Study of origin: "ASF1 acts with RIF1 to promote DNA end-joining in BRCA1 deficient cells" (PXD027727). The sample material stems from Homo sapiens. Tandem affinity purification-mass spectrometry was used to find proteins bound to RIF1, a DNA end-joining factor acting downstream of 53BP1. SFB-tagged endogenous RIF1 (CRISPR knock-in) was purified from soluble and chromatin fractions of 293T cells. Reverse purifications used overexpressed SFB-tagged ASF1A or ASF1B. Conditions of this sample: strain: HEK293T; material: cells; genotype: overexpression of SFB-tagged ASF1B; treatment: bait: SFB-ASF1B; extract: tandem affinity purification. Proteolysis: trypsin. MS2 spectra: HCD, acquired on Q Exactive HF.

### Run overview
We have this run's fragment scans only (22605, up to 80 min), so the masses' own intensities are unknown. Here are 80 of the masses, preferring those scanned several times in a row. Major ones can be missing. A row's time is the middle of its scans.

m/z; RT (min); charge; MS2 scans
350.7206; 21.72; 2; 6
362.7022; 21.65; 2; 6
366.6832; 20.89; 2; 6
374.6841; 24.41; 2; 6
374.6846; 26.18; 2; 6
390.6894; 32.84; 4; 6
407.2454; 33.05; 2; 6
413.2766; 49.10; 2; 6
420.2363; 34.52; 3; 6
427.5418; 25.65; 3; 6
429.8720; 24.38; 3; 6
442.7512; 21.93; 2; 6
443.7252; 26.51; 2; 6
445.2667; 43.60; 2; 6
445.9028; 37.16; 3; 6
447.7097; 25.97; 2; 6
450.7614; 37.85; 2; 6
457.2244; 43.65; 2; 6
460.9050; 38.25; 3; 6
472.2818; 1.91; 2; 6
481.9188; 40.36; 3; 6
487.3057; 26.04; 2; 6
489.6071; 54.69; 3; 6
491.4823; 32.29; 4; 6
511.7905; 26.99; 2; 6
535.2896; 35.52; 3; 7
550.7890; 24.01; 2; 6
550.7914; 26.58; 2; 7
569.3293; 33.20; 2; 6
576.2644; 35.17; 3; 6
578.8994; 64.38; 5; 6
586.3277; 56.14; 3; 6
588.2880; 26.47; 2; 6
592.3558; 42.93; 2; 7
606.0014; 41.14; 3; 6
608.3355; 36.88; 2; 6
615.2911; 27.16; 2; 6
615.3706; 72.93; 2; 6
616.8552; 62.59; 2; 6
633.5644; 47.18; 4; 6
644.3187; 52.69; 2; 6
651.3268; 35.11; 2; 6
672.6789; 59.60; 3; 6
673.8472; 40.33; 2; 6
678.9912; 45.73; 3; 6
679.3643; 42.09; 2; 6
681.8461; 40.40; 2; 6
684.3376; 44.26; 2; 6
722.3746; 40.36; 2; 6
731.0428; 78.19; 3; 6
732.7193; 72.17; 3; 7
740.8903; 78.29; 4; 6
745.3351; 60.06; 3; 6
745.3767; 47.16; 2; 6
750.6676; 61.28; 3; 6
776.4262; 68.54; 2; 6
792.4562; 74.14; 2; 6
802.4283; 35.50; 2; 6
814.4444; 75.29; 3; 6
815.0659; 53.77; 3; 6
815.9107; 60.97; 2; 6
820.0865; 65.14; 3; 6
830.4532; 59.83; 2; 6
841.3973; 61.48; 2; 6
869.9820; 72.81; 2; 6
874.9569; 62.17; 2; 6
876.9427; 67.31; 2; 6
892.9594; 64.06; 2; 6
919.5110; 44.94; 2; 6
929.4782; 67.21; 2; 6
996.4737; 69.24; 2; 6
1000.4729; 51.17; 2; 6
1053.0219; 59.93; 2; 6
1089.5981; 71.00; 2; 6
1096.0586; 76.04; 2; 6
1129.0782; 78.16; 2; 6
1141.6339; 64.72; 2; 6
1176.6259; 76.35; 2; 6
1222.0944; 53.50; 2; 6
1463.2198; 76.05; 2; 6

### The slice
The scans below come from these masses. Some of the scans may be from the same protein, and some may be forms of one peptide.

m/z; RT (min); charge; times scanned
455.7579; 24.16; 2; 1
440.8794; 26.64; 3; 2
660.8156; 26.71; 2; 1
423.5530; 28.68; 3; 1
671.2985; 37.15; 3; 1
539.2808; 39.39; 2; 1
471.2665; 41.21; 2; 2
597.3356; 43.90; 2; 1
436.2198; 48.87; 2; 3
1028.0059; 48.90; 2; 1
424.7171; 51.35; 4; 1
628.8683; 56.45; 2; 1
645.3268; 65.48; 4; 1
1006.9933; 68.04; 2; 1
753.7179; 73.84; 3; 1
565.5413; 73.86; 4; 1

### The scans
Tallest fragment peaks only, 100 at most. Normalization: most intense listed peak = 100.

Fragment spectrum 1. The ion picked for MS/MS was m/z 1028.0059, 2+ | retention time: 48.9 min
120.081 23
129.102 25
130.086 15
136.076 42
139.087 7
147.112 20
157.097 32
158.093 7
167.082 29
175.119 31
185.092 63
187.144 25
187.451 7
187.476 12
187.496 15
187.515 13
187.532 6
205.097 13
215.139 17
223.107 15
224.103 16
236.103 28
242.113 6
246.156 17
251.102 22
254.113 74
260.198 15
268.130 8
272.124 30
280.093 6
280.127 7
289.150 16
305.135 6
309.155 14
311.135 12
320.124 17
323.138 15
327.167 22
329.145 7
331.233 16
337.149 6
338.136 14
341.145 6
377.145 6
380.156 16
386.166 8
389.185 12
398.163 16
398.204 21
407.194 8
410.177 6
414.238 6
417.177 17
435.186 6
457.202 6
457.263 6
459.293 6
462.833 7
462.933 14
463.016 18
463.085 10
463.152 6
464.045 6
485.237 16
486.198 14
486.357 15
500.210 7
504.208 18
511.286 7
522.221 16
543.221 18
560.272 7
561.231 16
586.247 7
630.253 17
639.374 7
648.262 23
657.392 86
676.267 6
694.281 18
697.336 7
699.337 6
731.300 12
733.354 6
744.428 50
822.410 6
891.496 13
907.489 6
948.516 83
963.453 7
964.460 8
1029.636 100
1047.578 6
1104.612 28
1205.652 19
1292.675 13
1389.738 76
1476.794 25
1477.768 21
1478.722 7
What each peak is:
- 147.112: y1
- 260.198: y2
- 331.233: y3
- 459.293: y4
- 657.392: y6
- 744.428: y7
- 891.496: y8
- 948.516: y9
- 1047.578: y10
- 1104.612: y11
- 1205.652: y12
- 1292.675: y13
- 1389.738: y14
- 1476.794: y15
- 242.113: b3
- 329.145: b4
- 129.102: y1-18
- 130.086: y1-17
- 639.374: y6-18
- 224.103: b3-18
- 311.135: b4-18
- 398.163: b5-18
- 561.231: b6-18
- 648.262: b7-18
- 254.113: internal SPS-18
- 272.124: internal SPS
- 309.155: internal PTQ-18
- 320.124: internal SSY-18
- 327.167: internal PTQ
- 338.136: internal SSY
- 389.185: internal GFSP
- 398.204: internal PTQA
- 435.186: internal PSSY
- 511.286: internal PTQAL
- 522.221: internal PSSYS
- 120.081: imm(F)
- 136.076: imm(Y)
Assignment: GSPSSYSPSTGVGFSPTQALK
How sure: almost certain
Runners-up: none in contention

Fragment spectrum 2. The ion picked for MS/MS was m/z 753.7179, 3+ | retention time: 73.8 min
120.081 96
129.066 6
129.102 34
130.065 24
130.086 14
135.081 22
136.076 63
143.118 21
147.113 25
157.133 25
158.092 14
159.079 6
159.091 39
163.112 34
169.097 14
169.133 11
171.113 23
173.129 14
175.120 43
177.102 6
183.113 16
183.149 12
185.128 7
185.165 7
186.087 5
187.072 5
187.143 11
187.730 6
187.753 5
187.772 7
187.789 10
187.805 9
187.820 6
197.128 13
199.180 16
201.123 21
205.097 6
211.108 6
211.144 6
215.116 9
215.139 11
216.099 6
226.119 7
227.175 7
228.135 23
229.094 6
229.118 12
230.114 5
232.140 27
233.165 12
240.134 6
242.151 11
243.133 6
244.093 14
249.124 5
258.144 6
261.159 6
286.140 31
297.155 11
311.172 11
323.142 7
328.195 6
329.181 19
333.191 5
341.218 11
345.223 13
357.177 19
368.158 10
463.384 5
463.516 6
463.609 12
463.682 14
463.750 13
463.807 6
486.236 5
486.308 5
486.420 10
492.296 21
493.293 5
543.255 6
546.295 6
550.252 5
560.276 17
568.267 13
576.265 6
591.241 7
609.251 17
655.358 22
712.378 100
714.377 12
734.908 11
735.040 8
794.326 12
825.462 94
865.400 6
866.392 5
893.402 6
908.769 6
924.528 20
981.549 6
What each peak is:
- 175.120: y1
- 232.140: y2
- 345.223: y3
- 492.296: y4
- 655.358: y5
- 712.378: y6
- 825.462: y7
- 924.528: y8
- 171.113: b2
- 286.140: b3
- 357.177: b4
- 609.251: b6
- 794.326: b8
- 893.402: b9
- 158.092: y1-17
- 215.116: y2-17
- 328.195: y3-17
- 591.241: b6-18
- 143.118: a2
- 258.144: a3
- 329.181: a4
- 865.400: a9
- 173.129: internal TV-28
- 183.113: internal TV-18
- 186.087: internal QG
- 187.072: internal DA
- 201.123: internal TV
- 216.099: internal NT
- 228.135: internal IN
- 229.094: internal NN
- 233.165: internal FI-28
- 244.093: internal GDA
- 261.159: internal FI
- 368.158: internal GYF
- 120.081: imm(F)
- 136.076: imm(Y)
Assignment: LGDAVEQGVINNTVLGYFIGR with an aluminium ion in place of three protons (+23.958 Da); the site is not settled
How sure: highly likely
Runners-up: none in contention

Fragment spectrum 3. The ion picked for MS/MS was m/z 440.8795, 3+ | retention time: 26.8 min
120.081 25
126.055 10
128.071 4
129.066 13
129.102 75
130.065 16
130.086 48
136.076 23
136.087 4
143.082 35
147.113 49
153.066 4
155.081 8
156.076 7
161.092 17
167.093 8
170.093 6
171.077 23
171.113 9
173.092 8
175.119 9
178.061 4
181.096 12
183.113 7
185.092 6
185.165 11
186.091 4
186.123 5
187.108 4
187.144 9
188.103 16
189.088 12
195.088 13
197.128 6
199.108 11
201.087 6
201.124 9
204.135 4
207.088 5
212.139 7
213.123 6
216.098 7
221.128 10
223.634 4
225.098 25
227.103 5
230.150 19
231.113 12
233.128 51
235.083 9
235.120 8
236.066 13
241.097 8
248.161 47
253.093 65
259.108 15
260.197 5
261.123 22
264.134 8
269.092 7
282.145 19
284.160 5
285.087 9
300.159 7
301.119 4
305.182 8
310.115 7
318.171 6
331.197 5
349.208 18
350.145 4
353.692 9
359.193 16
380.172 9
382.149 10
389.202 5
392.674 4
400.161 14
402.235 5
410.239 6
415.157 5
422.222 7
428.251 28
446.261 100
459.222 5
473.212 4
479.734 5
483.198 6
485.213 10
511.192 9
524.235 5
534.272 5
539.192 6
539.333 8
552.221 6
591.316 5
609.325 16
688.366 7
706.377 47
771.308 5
What each peak is:
- 147.113: y1
- 248.161: y2
- 349.208: y3
- 446.261: y4
- 223.634: y4^2
- 609.325: y5
- 706.377: y6
- 353.692: y6^2
- 422.222: y7^2
- 479.734: y8^2
- 216.098: b2
- 129.102: y1-18
- 130.086: y1-17
- 230.150: y2-18
- 331.197: y3-18
- 428.251: y4-18
- 591.316: y5-18
- 688.366: y6-18
- 188.103: a2
- 350.145: internal DHP
- 400.161: internal FDH
- 459.222: internal PYPT
- 120.081: imm(F)
- 136.076: imm(Y)
Assignment: NTFDHPYPTTK
How sure: almost certain
Runners-up: none in contention

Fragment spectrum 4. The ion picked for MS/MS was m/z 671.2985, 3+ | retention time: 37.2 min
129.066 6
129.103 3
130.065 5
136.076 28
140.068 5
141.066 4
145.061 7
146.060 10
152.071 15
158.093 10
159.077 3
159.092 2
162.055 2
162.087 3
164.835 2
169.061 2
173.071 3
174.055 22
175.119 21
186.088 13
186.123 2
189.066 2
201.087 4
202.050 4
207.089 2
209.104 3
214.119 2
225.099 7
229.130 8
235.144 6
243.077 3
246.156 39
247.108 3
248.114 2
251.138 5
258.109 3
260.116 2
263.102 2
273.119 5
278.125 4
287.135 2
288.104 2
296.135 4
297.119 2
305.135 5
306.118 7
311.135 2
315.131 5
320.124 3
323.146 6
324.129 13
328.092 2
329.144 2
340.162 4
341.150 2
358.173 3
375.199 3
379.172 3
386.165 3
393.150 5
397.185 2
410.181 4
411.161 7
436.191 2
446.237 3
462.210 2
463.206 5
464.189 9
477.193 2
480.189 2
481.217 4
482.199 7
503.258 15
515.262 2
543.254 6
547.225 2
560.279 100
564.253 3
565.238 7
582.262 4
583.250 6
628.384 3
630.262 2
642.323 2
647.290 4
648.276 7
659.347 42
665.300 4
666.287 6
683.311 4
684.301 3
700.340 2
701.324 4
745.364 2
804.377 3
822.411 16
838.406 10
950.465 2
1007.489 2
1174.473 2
What each peak is: none made
Assignment: unknown

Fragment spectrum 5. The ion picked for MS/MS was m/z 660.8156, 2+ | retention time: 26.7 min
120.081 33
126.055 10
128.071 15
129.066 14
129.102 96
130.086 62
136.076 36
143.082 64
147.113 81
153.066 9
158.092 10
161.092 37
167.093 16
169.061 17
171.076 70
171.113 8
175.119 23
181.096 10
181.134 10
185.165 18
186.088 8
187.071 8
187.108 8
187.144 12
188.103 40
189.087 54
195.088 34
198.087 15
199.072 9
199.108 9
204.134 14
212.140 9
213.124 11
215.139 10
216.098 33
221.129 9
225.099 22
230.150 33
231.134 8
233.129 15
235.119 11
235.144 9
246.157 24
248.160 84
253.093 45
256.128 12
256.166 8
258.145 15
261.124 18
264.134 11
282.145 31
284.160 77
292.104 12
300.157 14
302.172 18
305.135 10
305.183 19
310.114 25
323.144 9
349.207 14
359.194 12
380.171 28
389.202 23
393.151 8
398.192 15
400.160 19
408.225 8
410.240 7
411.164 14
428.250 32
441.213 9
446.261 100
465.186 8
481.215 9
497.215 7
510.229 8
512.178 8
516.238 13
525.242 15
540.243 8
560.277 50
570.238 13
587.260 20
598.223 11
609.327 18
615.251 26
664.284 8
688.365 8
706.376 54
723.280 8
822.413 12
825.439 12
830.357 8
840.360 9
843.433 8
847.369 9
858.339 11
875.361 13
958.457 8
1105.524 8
Same neutral mass as scan 3, at another charge and at about the same time. Recurring here: scan 3's b2, y1, y2, y3, y4, y5 and y6.
What each peak is:
- 147.113: y1
- 248.160: y2
- 349.207: y3
- 446.261: y4
- 609.327: y5
- 706.376: y6
- 843.433: y7
- 958.457: y8
- 1105.524: y9
- 216.098: b2
- 615.251: b5
- 875.361: b7
- 129.102: y1-18
- 130.086: y1-17
- 230.150: y2-18
- 231.134: y2-17
- 428.250: y4-18
- 688.365: y6-18
- 198.087: b2-18
- 199.072: b2-17
- 598.223: b5-17
- 858.339: b7-17
- 188.103: a2
- 587.260: a5
- 847.369: a7
- 282.145: internal PTT-18
- 300.157: internal PTT
- 400.160: internal FDH
- 497.215: internal FDHP
- 120.081: imm(F)
- 136.076: imm(Y)
Assignment: NTFDHPYPTTK
How sure: almost certain
Runners-up: none in contention

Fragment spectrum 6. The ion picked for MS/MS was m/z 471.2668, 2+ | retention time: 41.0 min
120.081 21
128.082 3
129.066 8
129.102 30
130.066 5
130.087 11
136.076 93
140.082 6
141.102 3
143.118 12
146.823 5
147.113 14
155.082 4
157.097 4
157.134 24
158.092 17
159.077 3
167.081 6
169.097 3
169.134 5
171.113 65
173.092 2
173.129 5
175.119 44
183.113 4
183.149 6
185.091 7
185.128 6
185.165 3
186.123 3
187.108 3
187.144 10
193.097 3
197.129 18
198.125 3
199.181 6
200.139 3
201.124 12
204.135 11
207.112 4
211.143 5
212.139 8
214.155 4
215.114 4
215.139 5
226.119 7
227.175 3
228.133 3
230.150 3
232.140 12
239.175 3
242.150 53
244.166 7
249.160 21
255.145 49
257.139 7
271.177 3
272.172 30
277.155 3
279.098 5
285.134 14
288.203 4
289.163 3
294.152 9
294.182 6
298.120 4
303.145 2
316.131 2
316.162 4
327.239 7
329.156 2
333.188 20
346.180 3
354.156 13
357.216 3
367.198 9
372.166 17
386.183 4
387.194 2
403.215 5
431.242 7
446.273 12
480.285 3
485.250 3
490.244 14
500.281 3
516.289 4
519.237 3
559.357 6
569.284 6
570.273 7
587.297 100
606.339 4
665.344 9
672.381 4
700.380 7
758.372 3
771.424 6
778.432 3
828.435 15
What each peak is:
- 175.119: y1
- 272.172: y2
- 403.215: y3
- 490.244: y4
- 587.297: y5
- 294.152: y5^2
- 700.380: y6
- 771.424: y7
- 828.435: y8
- 171.113: b2
- 242.150: b3
- 158.092: y1-17
- 255.145: y2-17
- 386.183: y3-17
- 569.284: y5-18
- 570.273: y5-17
- 143.118: a2
- 214.155: a3
- 129.066: internal GA
- 157.097: internal PS-28
- 157.134: internal AL-28
- 167.081: internal PS-18
- 183.149: internal LP-28
- 185.091: internal PS
- 185.128: internal AL
- 211.143: internal LP
- 298.120: internal PSM-18
- 316.131: internal PSM
Assignment: LGALPSMPR
How sure: almost certain
Runners-up: none in contention

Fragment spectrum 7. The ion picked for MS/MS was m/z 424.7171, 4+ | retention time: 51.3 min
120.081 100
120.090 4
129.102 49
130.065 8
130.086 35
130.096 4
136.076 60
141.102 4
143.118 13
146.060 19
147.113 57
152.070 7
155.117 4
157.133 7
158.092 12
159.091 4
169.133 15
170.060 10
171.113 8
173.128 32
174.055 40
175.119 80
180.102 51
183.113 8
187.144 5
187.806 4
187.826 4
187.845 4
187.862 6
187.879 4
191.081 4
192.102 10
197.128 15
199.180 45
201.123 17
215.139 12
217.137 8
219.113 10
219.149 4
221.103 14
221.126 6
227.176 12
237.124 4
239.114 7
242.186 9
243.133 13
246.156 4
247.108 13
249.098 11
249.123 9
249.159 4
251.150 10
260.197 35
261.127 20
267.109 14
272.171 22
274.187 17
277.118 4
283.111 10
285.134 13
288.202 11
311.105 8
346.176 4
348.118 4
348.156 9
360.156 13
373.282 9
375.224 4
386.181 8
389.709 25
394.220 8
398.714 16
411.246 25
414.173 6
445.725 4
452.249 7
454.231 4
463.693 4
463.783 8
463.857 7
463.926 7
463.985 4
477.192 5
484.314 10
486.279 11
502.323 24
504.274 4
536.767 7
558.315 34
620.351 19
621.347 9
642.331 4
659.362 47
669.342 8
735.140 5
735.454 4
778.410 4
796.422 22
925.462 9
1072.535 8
What each peak is:
- 175.119: y1
- 274.187: y2
- 411.246: y3
- 558.315: y4
- 659.362: y5
- 796.422: y6
- 398.714: y6^2
- 925.462: y7
- 1072.535: y8
- 536.767: y8^2
- 261.127: b2
- 158.092: y1-17
- 394.220: y3-17
- 642.331: y5-17
- 778.410: y6-18
- 389.709: y6-18^2
- 454.231: y7-18^2
- 197.128: b2-64
- 386.181: internal HTF
- 120.081: imm(F)
- 136.076: imm(Y)
Assignment: IM(ox)YTVFEHTFHVR
How sure: almost certain
Runners-up: none in contention

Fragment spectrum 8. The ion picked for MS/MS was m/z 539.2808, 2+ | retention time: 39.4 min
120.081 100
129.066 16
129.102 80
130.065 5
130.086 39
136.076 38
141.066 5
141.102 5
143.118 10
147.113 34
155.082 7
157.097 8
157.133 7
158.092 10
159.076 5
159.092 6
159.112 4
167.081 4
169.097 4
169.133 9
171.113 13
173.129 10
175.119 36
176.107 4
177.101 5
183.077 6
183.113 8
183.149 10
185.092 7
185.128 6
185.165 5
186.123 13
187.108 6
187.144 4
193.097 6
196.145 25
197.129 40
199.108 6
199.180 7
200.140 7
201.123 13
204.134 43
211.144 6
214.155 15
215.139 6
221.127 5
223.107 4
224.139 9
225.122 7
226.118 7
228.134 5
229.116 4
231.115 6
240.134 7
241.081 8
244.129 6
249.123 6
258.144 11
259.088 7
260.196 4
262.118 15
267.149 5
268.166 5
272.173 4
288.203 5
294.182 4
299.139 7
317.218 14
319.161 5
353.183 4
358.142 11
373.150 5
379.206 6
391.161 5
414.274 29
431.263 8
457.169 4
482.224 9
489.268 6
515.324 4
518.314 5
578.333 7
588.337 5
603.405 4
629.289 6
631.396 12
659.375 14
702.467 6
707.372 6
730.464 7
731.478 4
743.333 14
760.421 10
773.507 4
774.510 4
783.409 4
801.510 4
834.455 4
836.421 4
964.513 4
What each peak is:
- 147.113: y1
- 204.134: y2
- 317.218: y3
- 431.263: y4
- 578.333: y5
- 707.372: y6
- 836.421: y7
- 129.102: y1-18
- 130.086: y1-17
- 186.123: y2-18
- 187.108: y2-17
- 224.139: b2-18
- 225.122: b2-17
- 353.183: b3-18
- 482.224: b4-18
- 629.289: b5-18
- 743.333: b6-18
- 214.155: a2
- 373.150: internal EFN-18
- 391.161: internal EFN
- 120.081: imm(F)
Assignment: QIEEFNIGK
How sure: almost certain
Runners-up: none in contention

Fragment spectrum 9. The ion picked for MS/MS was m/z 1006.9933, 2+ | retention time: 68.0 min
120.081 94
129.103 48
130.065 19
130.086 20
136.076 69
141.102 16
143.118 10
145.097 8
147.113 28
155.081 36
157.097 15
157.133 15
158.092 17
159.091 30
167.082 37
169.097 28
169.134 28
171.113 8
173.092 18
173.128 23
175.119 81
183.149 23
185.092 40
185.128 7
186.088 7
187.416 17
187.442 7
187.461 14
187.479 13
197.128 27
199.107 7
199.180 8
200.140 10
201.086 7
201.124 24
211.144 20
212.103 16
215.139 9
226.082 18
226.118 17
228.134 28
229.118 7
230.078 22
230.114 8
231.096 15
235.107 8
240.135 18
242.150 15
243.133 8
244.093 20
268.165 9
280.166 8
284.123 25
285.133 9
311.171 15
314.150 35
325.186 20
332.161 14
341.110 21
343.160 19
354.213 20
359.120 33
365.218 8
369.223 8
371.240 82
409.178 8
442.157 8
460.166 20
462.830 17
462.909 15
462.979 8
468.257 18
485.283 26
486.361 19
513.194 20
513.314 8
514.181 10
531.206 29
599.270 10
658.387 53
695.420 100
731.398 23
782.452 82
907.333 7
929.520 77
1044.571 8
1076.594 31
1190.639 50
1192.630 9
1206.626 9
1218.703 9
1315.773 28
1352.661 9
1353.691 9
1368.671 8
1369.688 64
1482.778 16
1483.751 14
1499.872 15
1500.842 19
What each peak is: none made
Assignment: unidentified

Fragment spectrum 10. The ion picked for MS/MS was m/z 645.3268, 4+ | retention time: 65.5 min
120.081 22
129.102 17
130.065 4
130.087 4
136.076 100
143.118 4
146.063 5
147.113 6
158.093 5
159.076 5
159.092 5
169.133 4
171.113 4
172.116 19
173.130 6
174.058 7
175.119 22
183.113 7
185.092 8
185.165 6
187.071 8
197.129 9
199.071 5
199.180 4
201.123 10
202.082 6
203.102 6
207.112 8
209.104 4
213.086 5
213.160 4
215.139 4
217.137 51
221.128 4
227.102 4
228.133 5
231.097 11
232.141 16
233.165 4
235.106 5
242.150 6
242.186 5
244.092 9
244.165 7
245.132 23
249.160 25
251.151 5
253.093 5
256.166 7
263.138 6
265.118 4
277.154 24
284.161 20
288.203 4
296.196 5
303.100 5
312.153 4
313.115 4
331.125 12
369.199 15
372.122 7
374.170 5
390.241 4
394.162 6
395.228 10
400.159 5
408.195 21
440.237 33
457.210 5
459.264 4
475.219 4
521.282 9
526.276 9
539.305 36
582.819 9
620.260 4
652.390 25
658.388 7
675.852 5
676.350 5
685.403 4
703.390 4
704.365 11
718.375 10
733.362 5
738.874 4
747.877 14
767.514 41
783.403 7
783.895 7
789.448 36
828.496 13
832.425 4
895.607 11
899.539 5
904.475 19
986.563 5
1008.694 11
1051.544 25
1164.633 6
What each peak is:
- 175.119: y1
- 232.141: y2
- 369.199: y3
- 440.237: y4
- 539.305: y5
- 652.390: y6
- 789.448: y7
- 395.228: y7^2
- 904.475: y8
- 1051.544: y9
- 526.276: y9^2
- 1164.633: y10
- 582.819: y10^2
- 675.852: y12^2
- 704.365: y13^2
- 747.877: y14^2
- 245.132: b2
- 408.195: b3
- 521.282: b4
- 158.093: y1-17
- 738.874: y14-18^2
- 703.390: b6-18
- 832.425: b7-18
- 217.137: a2
- 143.118: internal VA-28
- 159.076: internal AS
- 171.113: internal VA
- 173.130: internal VT-28
- 183.113: internal VT-18
- 185.165: internal LV-28
- 187.071: internal GE
- 201.123: internal VT
- 202.082: internal SGG
- 203.102: internal TE-28
- 207.112: internal YA-28
- 209.104: internal AH
- 213.086: internal TE-18
- 213.160: internal LV
- 231.097: internal TE
- 235.106: internal YA
- 244.092: internal GGE
- 249.160: internal IY-28
- 251.151: internal HL
- 253.093: internal DH
- 277.154: internal IY
- 331.125: internal SGGE
- 390.241: internal IYL
- 394.162: internal TEY
- 400.159: internal FDH
- 120.081: imm(F)
- 136.076: imm(Y)
- 676.350: y12^2 13C
Assignment: MIYLVTEYASGGEIFDHLVAHGR
How sure: almost certain
Runners-up: none in contention

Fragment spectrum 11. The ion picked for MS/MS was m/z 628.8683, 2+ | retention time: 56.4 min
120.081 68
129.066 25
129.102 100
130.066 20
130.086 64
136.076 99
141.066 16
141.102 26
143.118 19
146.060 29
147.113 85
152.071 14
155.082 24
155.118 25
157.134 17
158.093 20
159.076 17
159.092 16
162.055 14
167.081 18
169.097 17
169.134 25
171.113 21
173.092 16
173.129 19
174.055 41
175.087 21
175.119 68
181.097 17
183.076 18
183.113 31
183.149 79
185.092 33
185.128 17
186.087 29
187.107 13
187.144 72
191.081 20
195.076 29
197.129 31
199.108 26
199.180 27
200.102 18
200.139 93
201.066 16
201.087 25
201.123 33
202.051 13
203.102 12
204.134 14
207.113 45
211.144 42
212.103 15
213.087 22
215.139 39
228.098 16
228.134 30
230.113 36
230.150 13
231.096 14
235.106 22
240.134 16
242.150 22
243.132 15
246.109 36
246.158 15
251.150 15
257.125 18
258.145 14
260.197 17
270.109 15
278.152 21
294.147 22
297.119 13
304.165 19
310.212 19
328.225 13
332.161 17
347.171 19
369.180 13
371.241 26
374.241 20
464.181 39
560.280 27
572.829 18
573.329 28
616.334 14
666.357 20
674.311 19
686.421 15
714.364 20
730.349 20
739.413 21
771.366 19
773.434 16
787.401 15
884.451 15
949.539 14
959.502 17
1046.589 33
What each peak is:
- 147.113: y1
- 260.197: y2
- 949.539: y8
- 1046.589: y9
- 211.144: b2
- 884.451: b8
- 129.102: y1-18
- 130.086: y1-17
- 183.149: a2
- 120.081: imm(F)
Assignment: LPPTEFAQLIK
How sure: almost certain
Runners-up: none in contention

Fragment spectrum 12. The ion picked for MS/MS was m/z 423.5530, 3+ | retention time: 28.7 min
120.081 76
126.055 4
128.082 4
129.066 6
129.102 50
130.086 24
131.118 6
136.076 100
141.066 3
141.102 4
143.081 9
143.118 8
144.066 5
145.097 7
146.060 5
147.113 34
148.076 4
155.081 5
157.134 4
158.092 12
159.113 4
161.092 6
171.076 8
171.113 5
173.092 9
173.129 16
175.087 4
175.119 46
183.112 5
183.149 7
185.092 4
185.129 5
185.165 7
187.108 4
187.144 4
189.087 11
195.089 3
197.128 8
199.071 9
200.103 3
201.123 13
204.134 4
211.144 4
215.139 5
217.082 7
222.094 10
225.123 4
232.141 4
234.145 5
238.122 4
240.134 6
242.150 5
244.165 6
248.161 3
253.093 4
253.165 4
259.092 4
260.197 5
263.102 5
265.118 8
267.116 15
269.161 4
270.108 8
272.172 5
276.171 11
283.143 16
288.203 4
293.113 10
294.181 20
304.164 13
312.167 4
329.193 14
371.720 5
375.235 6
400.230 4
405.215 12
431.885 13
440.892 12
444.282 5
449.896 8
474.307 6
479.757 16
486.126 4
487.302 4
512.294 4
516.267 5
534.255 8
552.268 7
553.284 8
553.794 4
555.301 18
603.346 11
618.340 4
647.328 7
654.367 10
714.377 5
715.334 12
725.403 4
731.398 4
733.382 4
What each peak is:
- 175.119: y1
- 232.141: y2
- 329.193: y3
- 371.720: y7^2
- 479.757: y9^2
- 158.092: y1-17
- 312.167: y3-17
- 555.301: y5-17
- 654.367: y6-17
- 725.403: y7-17
- 283.143: a2
- 120.081: imm(F)
- 136.076: imm(Y)
Assignment: YFDTAVSRPGR
How sure: almost certain
Runners-up: none in contention

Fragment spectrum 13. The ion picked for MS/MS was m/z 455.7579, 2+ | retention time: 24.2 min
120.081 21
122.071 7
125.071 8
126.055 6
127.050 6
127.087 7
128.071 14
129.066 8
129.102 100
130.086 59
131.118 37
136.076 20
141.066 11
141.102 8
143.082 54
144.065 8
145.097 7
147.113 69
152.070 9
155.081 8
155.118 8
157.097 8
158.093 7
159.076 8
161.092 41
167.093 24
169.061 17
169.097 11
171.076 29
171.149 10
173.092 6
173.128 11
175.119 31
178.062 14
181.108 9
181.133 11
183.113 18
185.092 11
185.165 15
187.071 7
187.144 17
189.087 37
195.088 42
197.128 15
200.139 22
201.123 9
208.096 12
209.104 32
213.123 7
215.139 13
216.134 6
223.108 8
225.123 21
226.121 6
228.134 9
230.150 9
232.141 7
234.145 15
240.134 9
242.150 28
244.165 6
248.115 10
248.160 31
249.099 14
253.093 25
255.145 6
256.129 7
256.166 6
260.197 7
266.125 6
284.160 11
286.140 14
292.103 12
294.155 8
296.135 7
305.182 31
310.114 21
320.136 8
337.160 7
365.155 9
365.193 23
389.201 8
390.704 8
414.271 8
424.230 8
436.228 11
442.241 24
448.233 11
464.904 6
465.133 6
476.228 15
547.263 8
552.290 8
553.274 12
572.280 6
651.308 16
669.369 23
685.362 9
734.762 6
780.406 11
What each peak is:
- 147.113: y1
- 260.197: y2
- 669.369: y5
- 129.066: b2
- 242.150: b3
- 129.102: y1-18
- 130.086: y1-17
- 136.076: imm(Y)
Assignment: GAIM(ox)VYIK
How sure: less likely
Runners-up: none in contention

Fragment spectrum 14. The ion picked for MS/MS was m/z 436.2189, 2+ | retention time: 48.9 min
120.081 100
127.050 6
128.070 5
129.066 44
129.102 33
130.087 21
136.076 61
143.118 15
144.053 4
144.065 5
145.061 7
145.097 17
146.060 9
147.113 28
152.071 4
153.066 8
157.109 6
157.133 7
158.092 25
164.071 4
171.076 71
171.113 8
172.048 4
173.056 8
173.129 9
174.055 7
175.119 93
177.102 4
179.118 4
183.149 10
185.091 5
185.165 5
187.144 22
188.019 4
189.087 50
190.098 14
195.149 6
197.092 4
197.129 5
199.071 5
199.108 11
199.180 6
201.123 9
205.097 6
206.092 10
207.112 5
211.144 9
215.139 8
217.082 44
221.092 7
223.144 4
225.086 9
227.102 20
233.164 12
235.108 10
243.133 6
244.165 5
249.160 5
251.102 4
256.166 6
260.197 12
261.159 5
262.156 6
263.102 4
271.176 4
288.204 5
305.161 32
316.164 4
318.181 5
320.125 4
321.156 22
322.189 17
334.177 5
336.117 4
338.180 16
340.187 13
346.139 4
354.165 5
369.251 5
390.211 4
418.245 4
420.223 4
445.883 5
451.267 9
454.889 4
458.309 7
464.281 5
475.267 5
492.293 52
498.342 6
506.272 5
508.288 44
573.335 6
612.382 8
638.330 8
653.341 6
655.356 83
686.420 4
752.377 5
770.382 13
What each peak is:
- 175.119: y1
- 288.204: y2
- 508.288: y4
- 655.356: y5
- 217.082: b2
- 157.109: y1-18
- 158.092: y1-17
- 271.176: y2-17
- 638.330: y5-17
- 199.071: b2-18
- 346.139: b3-18
- 189.087: a2
- 334.177: internal YGL
- 120.081: imm(F)
- 136.076: imm(Y)
Assignment: DTFYGLR
How sure: highly likely
Runners-up: none in contention

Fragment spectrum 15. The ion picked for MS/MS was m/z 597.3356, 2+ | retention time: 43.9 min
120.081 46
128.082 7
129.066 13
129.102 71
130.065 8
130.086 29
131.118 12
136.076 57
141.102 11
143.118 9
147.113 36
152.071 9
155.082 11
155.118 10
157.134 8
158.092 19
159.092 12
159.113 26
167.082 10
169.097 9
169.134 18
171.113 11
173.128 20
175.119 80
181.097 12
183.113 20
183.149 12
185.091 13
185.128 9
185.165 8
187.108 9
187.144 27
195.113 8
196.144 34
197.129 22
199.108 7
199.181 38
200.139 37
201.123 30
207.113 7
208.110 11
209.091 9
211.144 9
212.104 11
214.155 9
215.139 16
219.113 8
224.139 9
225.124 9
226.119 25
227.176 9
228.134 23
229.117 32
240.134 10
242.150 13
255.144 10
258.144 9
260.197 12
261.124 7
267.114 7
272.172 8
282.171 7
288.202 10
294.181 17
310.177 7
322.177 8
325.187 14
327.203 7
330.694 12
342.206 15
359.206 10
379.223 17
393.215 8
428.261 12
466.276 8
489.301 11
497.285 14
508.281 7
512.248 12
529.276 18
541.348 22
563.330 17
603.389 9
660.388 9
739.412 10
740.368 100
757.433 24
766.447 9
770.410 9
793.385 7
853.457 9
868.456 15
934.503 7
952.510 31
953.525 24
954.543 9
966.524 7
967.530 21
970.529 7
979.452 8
What each peak is:
- 175.119: y1
- 288.202: y2
- 603.389: y5
- 766.447: y6
- 952.510: y8
- 242.150: b2
- 158.092: y1-17
- 934.503: y8-18
- 224.139: b2-18
- 225.124: b2-17
- 214.155: a2
- 136.076: imm(Y)
Assignment: IQGEYTLTLR
How sure: almost certain
Runners-up: none in contention

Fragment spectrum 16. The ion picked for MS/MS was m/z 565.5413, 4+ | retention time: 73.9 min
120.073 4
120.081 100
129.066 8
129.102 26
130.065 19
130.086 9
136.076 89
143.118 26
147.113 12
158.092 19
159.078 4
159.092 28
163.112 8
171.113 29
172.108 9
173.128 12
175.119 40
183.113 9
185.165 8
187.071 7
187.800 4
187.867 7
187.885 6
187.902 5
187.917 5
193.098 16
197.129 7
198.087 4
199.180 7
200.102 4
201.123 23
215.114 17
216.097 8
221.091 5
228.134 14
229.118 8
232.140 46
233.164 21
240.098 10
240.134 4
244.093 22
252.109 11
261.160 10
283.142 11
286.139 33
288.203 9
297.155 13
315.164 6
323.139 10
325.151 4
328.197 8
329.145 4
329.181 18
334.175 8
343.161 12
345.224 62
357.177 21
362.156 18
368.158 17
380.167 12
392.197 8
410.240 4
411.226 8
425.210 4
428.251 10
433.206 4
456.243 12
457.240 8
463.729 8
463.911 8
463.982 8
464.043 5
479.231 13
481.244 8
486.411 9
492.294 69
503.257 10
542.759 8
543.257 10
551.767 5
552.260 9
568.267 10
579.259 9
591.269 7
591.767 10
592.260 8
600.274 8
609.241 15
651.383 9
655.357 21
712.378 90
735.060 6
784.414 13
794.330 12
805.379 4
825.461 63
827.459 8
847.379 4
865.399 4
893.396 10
The same neutral mass as scan 2, in a different charge state and at about the same time. Shared peaks include that scan's b9, y1, y2, y3, y4, y5, y6 and y7.
What each peak is:
- 175.119: y1
- 232.140: y2
- 345.224: y3
- 492.294: y4
- 655.357: y5
- 712.378: y6
- 825.461: y7
- 171.113: b2
- 286.139: b3
- 357.177: b4
- 456.243: b5
- 609.241: b6
- 794.330: b8
- 893.396: b9
- 158.092: y1-17
- 215.114: y2-17
- 328.197: y3-17
- 143.118: a2
- 329.181: a4
- 428.251: a5
- 865.399: a9
- 159.078: internal DA-28
- 173.128: internal TV-28
- 183.113: internal TV-18
- 187.071: internal DA
- 193.098: internal GY-28
- 198.087: internal NT-18
- 201.123: internal TV
- 216.097: internal NT
- 221.091: internal GY
- 228.134: internal IN
- 233.164: internal FI-28
- 244.093: internal GDA
- 261.160: internal FI
- 297.155: internal NTV-18
- 315.164: internal NTV
- 334.175: internal LGY
- 343.161: internal GDAV
- 368.158: internal GYF
- 481.244: internal LGYF
- 120.081: imm(F)
- 136.076: imm(Y)
Assignment: LGDAVEQGVINNTVLGYFIGR with an aluminium ion in place of three protons (+23.958 Da); the site is not settled
How sure: highly likely
Runners-up: none in contention

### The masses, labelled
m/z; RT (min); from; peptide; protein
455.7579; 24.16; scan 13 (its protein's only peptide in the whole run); GAIM(ox)VYIK (only a guess); ATP11AUN, if the peptide is right (rests on one peptide)
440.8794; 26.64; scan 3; NTFDHPYPTTK; DCAF7
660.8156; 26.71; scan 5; NTFDHPYPTTK; DCAF7
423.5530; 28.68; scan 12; YFDTAVSRPGR; HLA-C
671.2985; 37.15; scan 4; unknown; -
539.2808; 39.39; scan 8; QIEEFNIGK; MRPS9
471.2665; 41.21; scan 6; LGALPSMPR; SIK3
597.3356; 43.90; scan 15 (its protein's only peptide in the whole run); IQGEYTLTLR; PIK3R2 (rests on one peptide)
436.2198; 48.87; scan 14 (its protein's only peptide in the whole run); DTFYGLR; IGSF10 (rests on one peptide)
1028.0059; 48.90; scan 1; GSPSSYSPSTGVGFSPTQALK; SIK3
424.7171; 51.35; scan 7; IM(ox)YTVFEHTFHVR; GARS1
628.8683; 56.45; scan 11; LPPTEFAQLIK; SIK3
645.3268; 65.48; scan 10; MIYLVTEYASGGEIFDHLVAHGR; SIK3
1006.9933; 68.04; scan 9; unknown; -
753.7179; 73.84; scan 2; LGDAVEQGVINNTVLGYFIGR, carrying an aluminium ion in place of three protons (+23.958 Da) at an undetermined site; GARS1
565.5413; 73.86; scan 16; LGDAVEQGVINNTVLGYFIGR with an aluminium ion in place of three protons (+23.958 Da) (unlocalised); GARS1

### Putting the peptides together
- Scans 1, 6, 10 and 11: 4 peptides of Serine/threonine-protein kinase SIK3 (SIK3, Q9Y2K2). These scans cover residues 137-159, 394-402, 901-921 and 987-997 of its 1321 residues.
- Scans 2, 7 and 16: 2 peptides of Glycine--tRNA ligase (GARS1, P41250). These scans cover residues 392-412 and 584-596 of its 739 residues.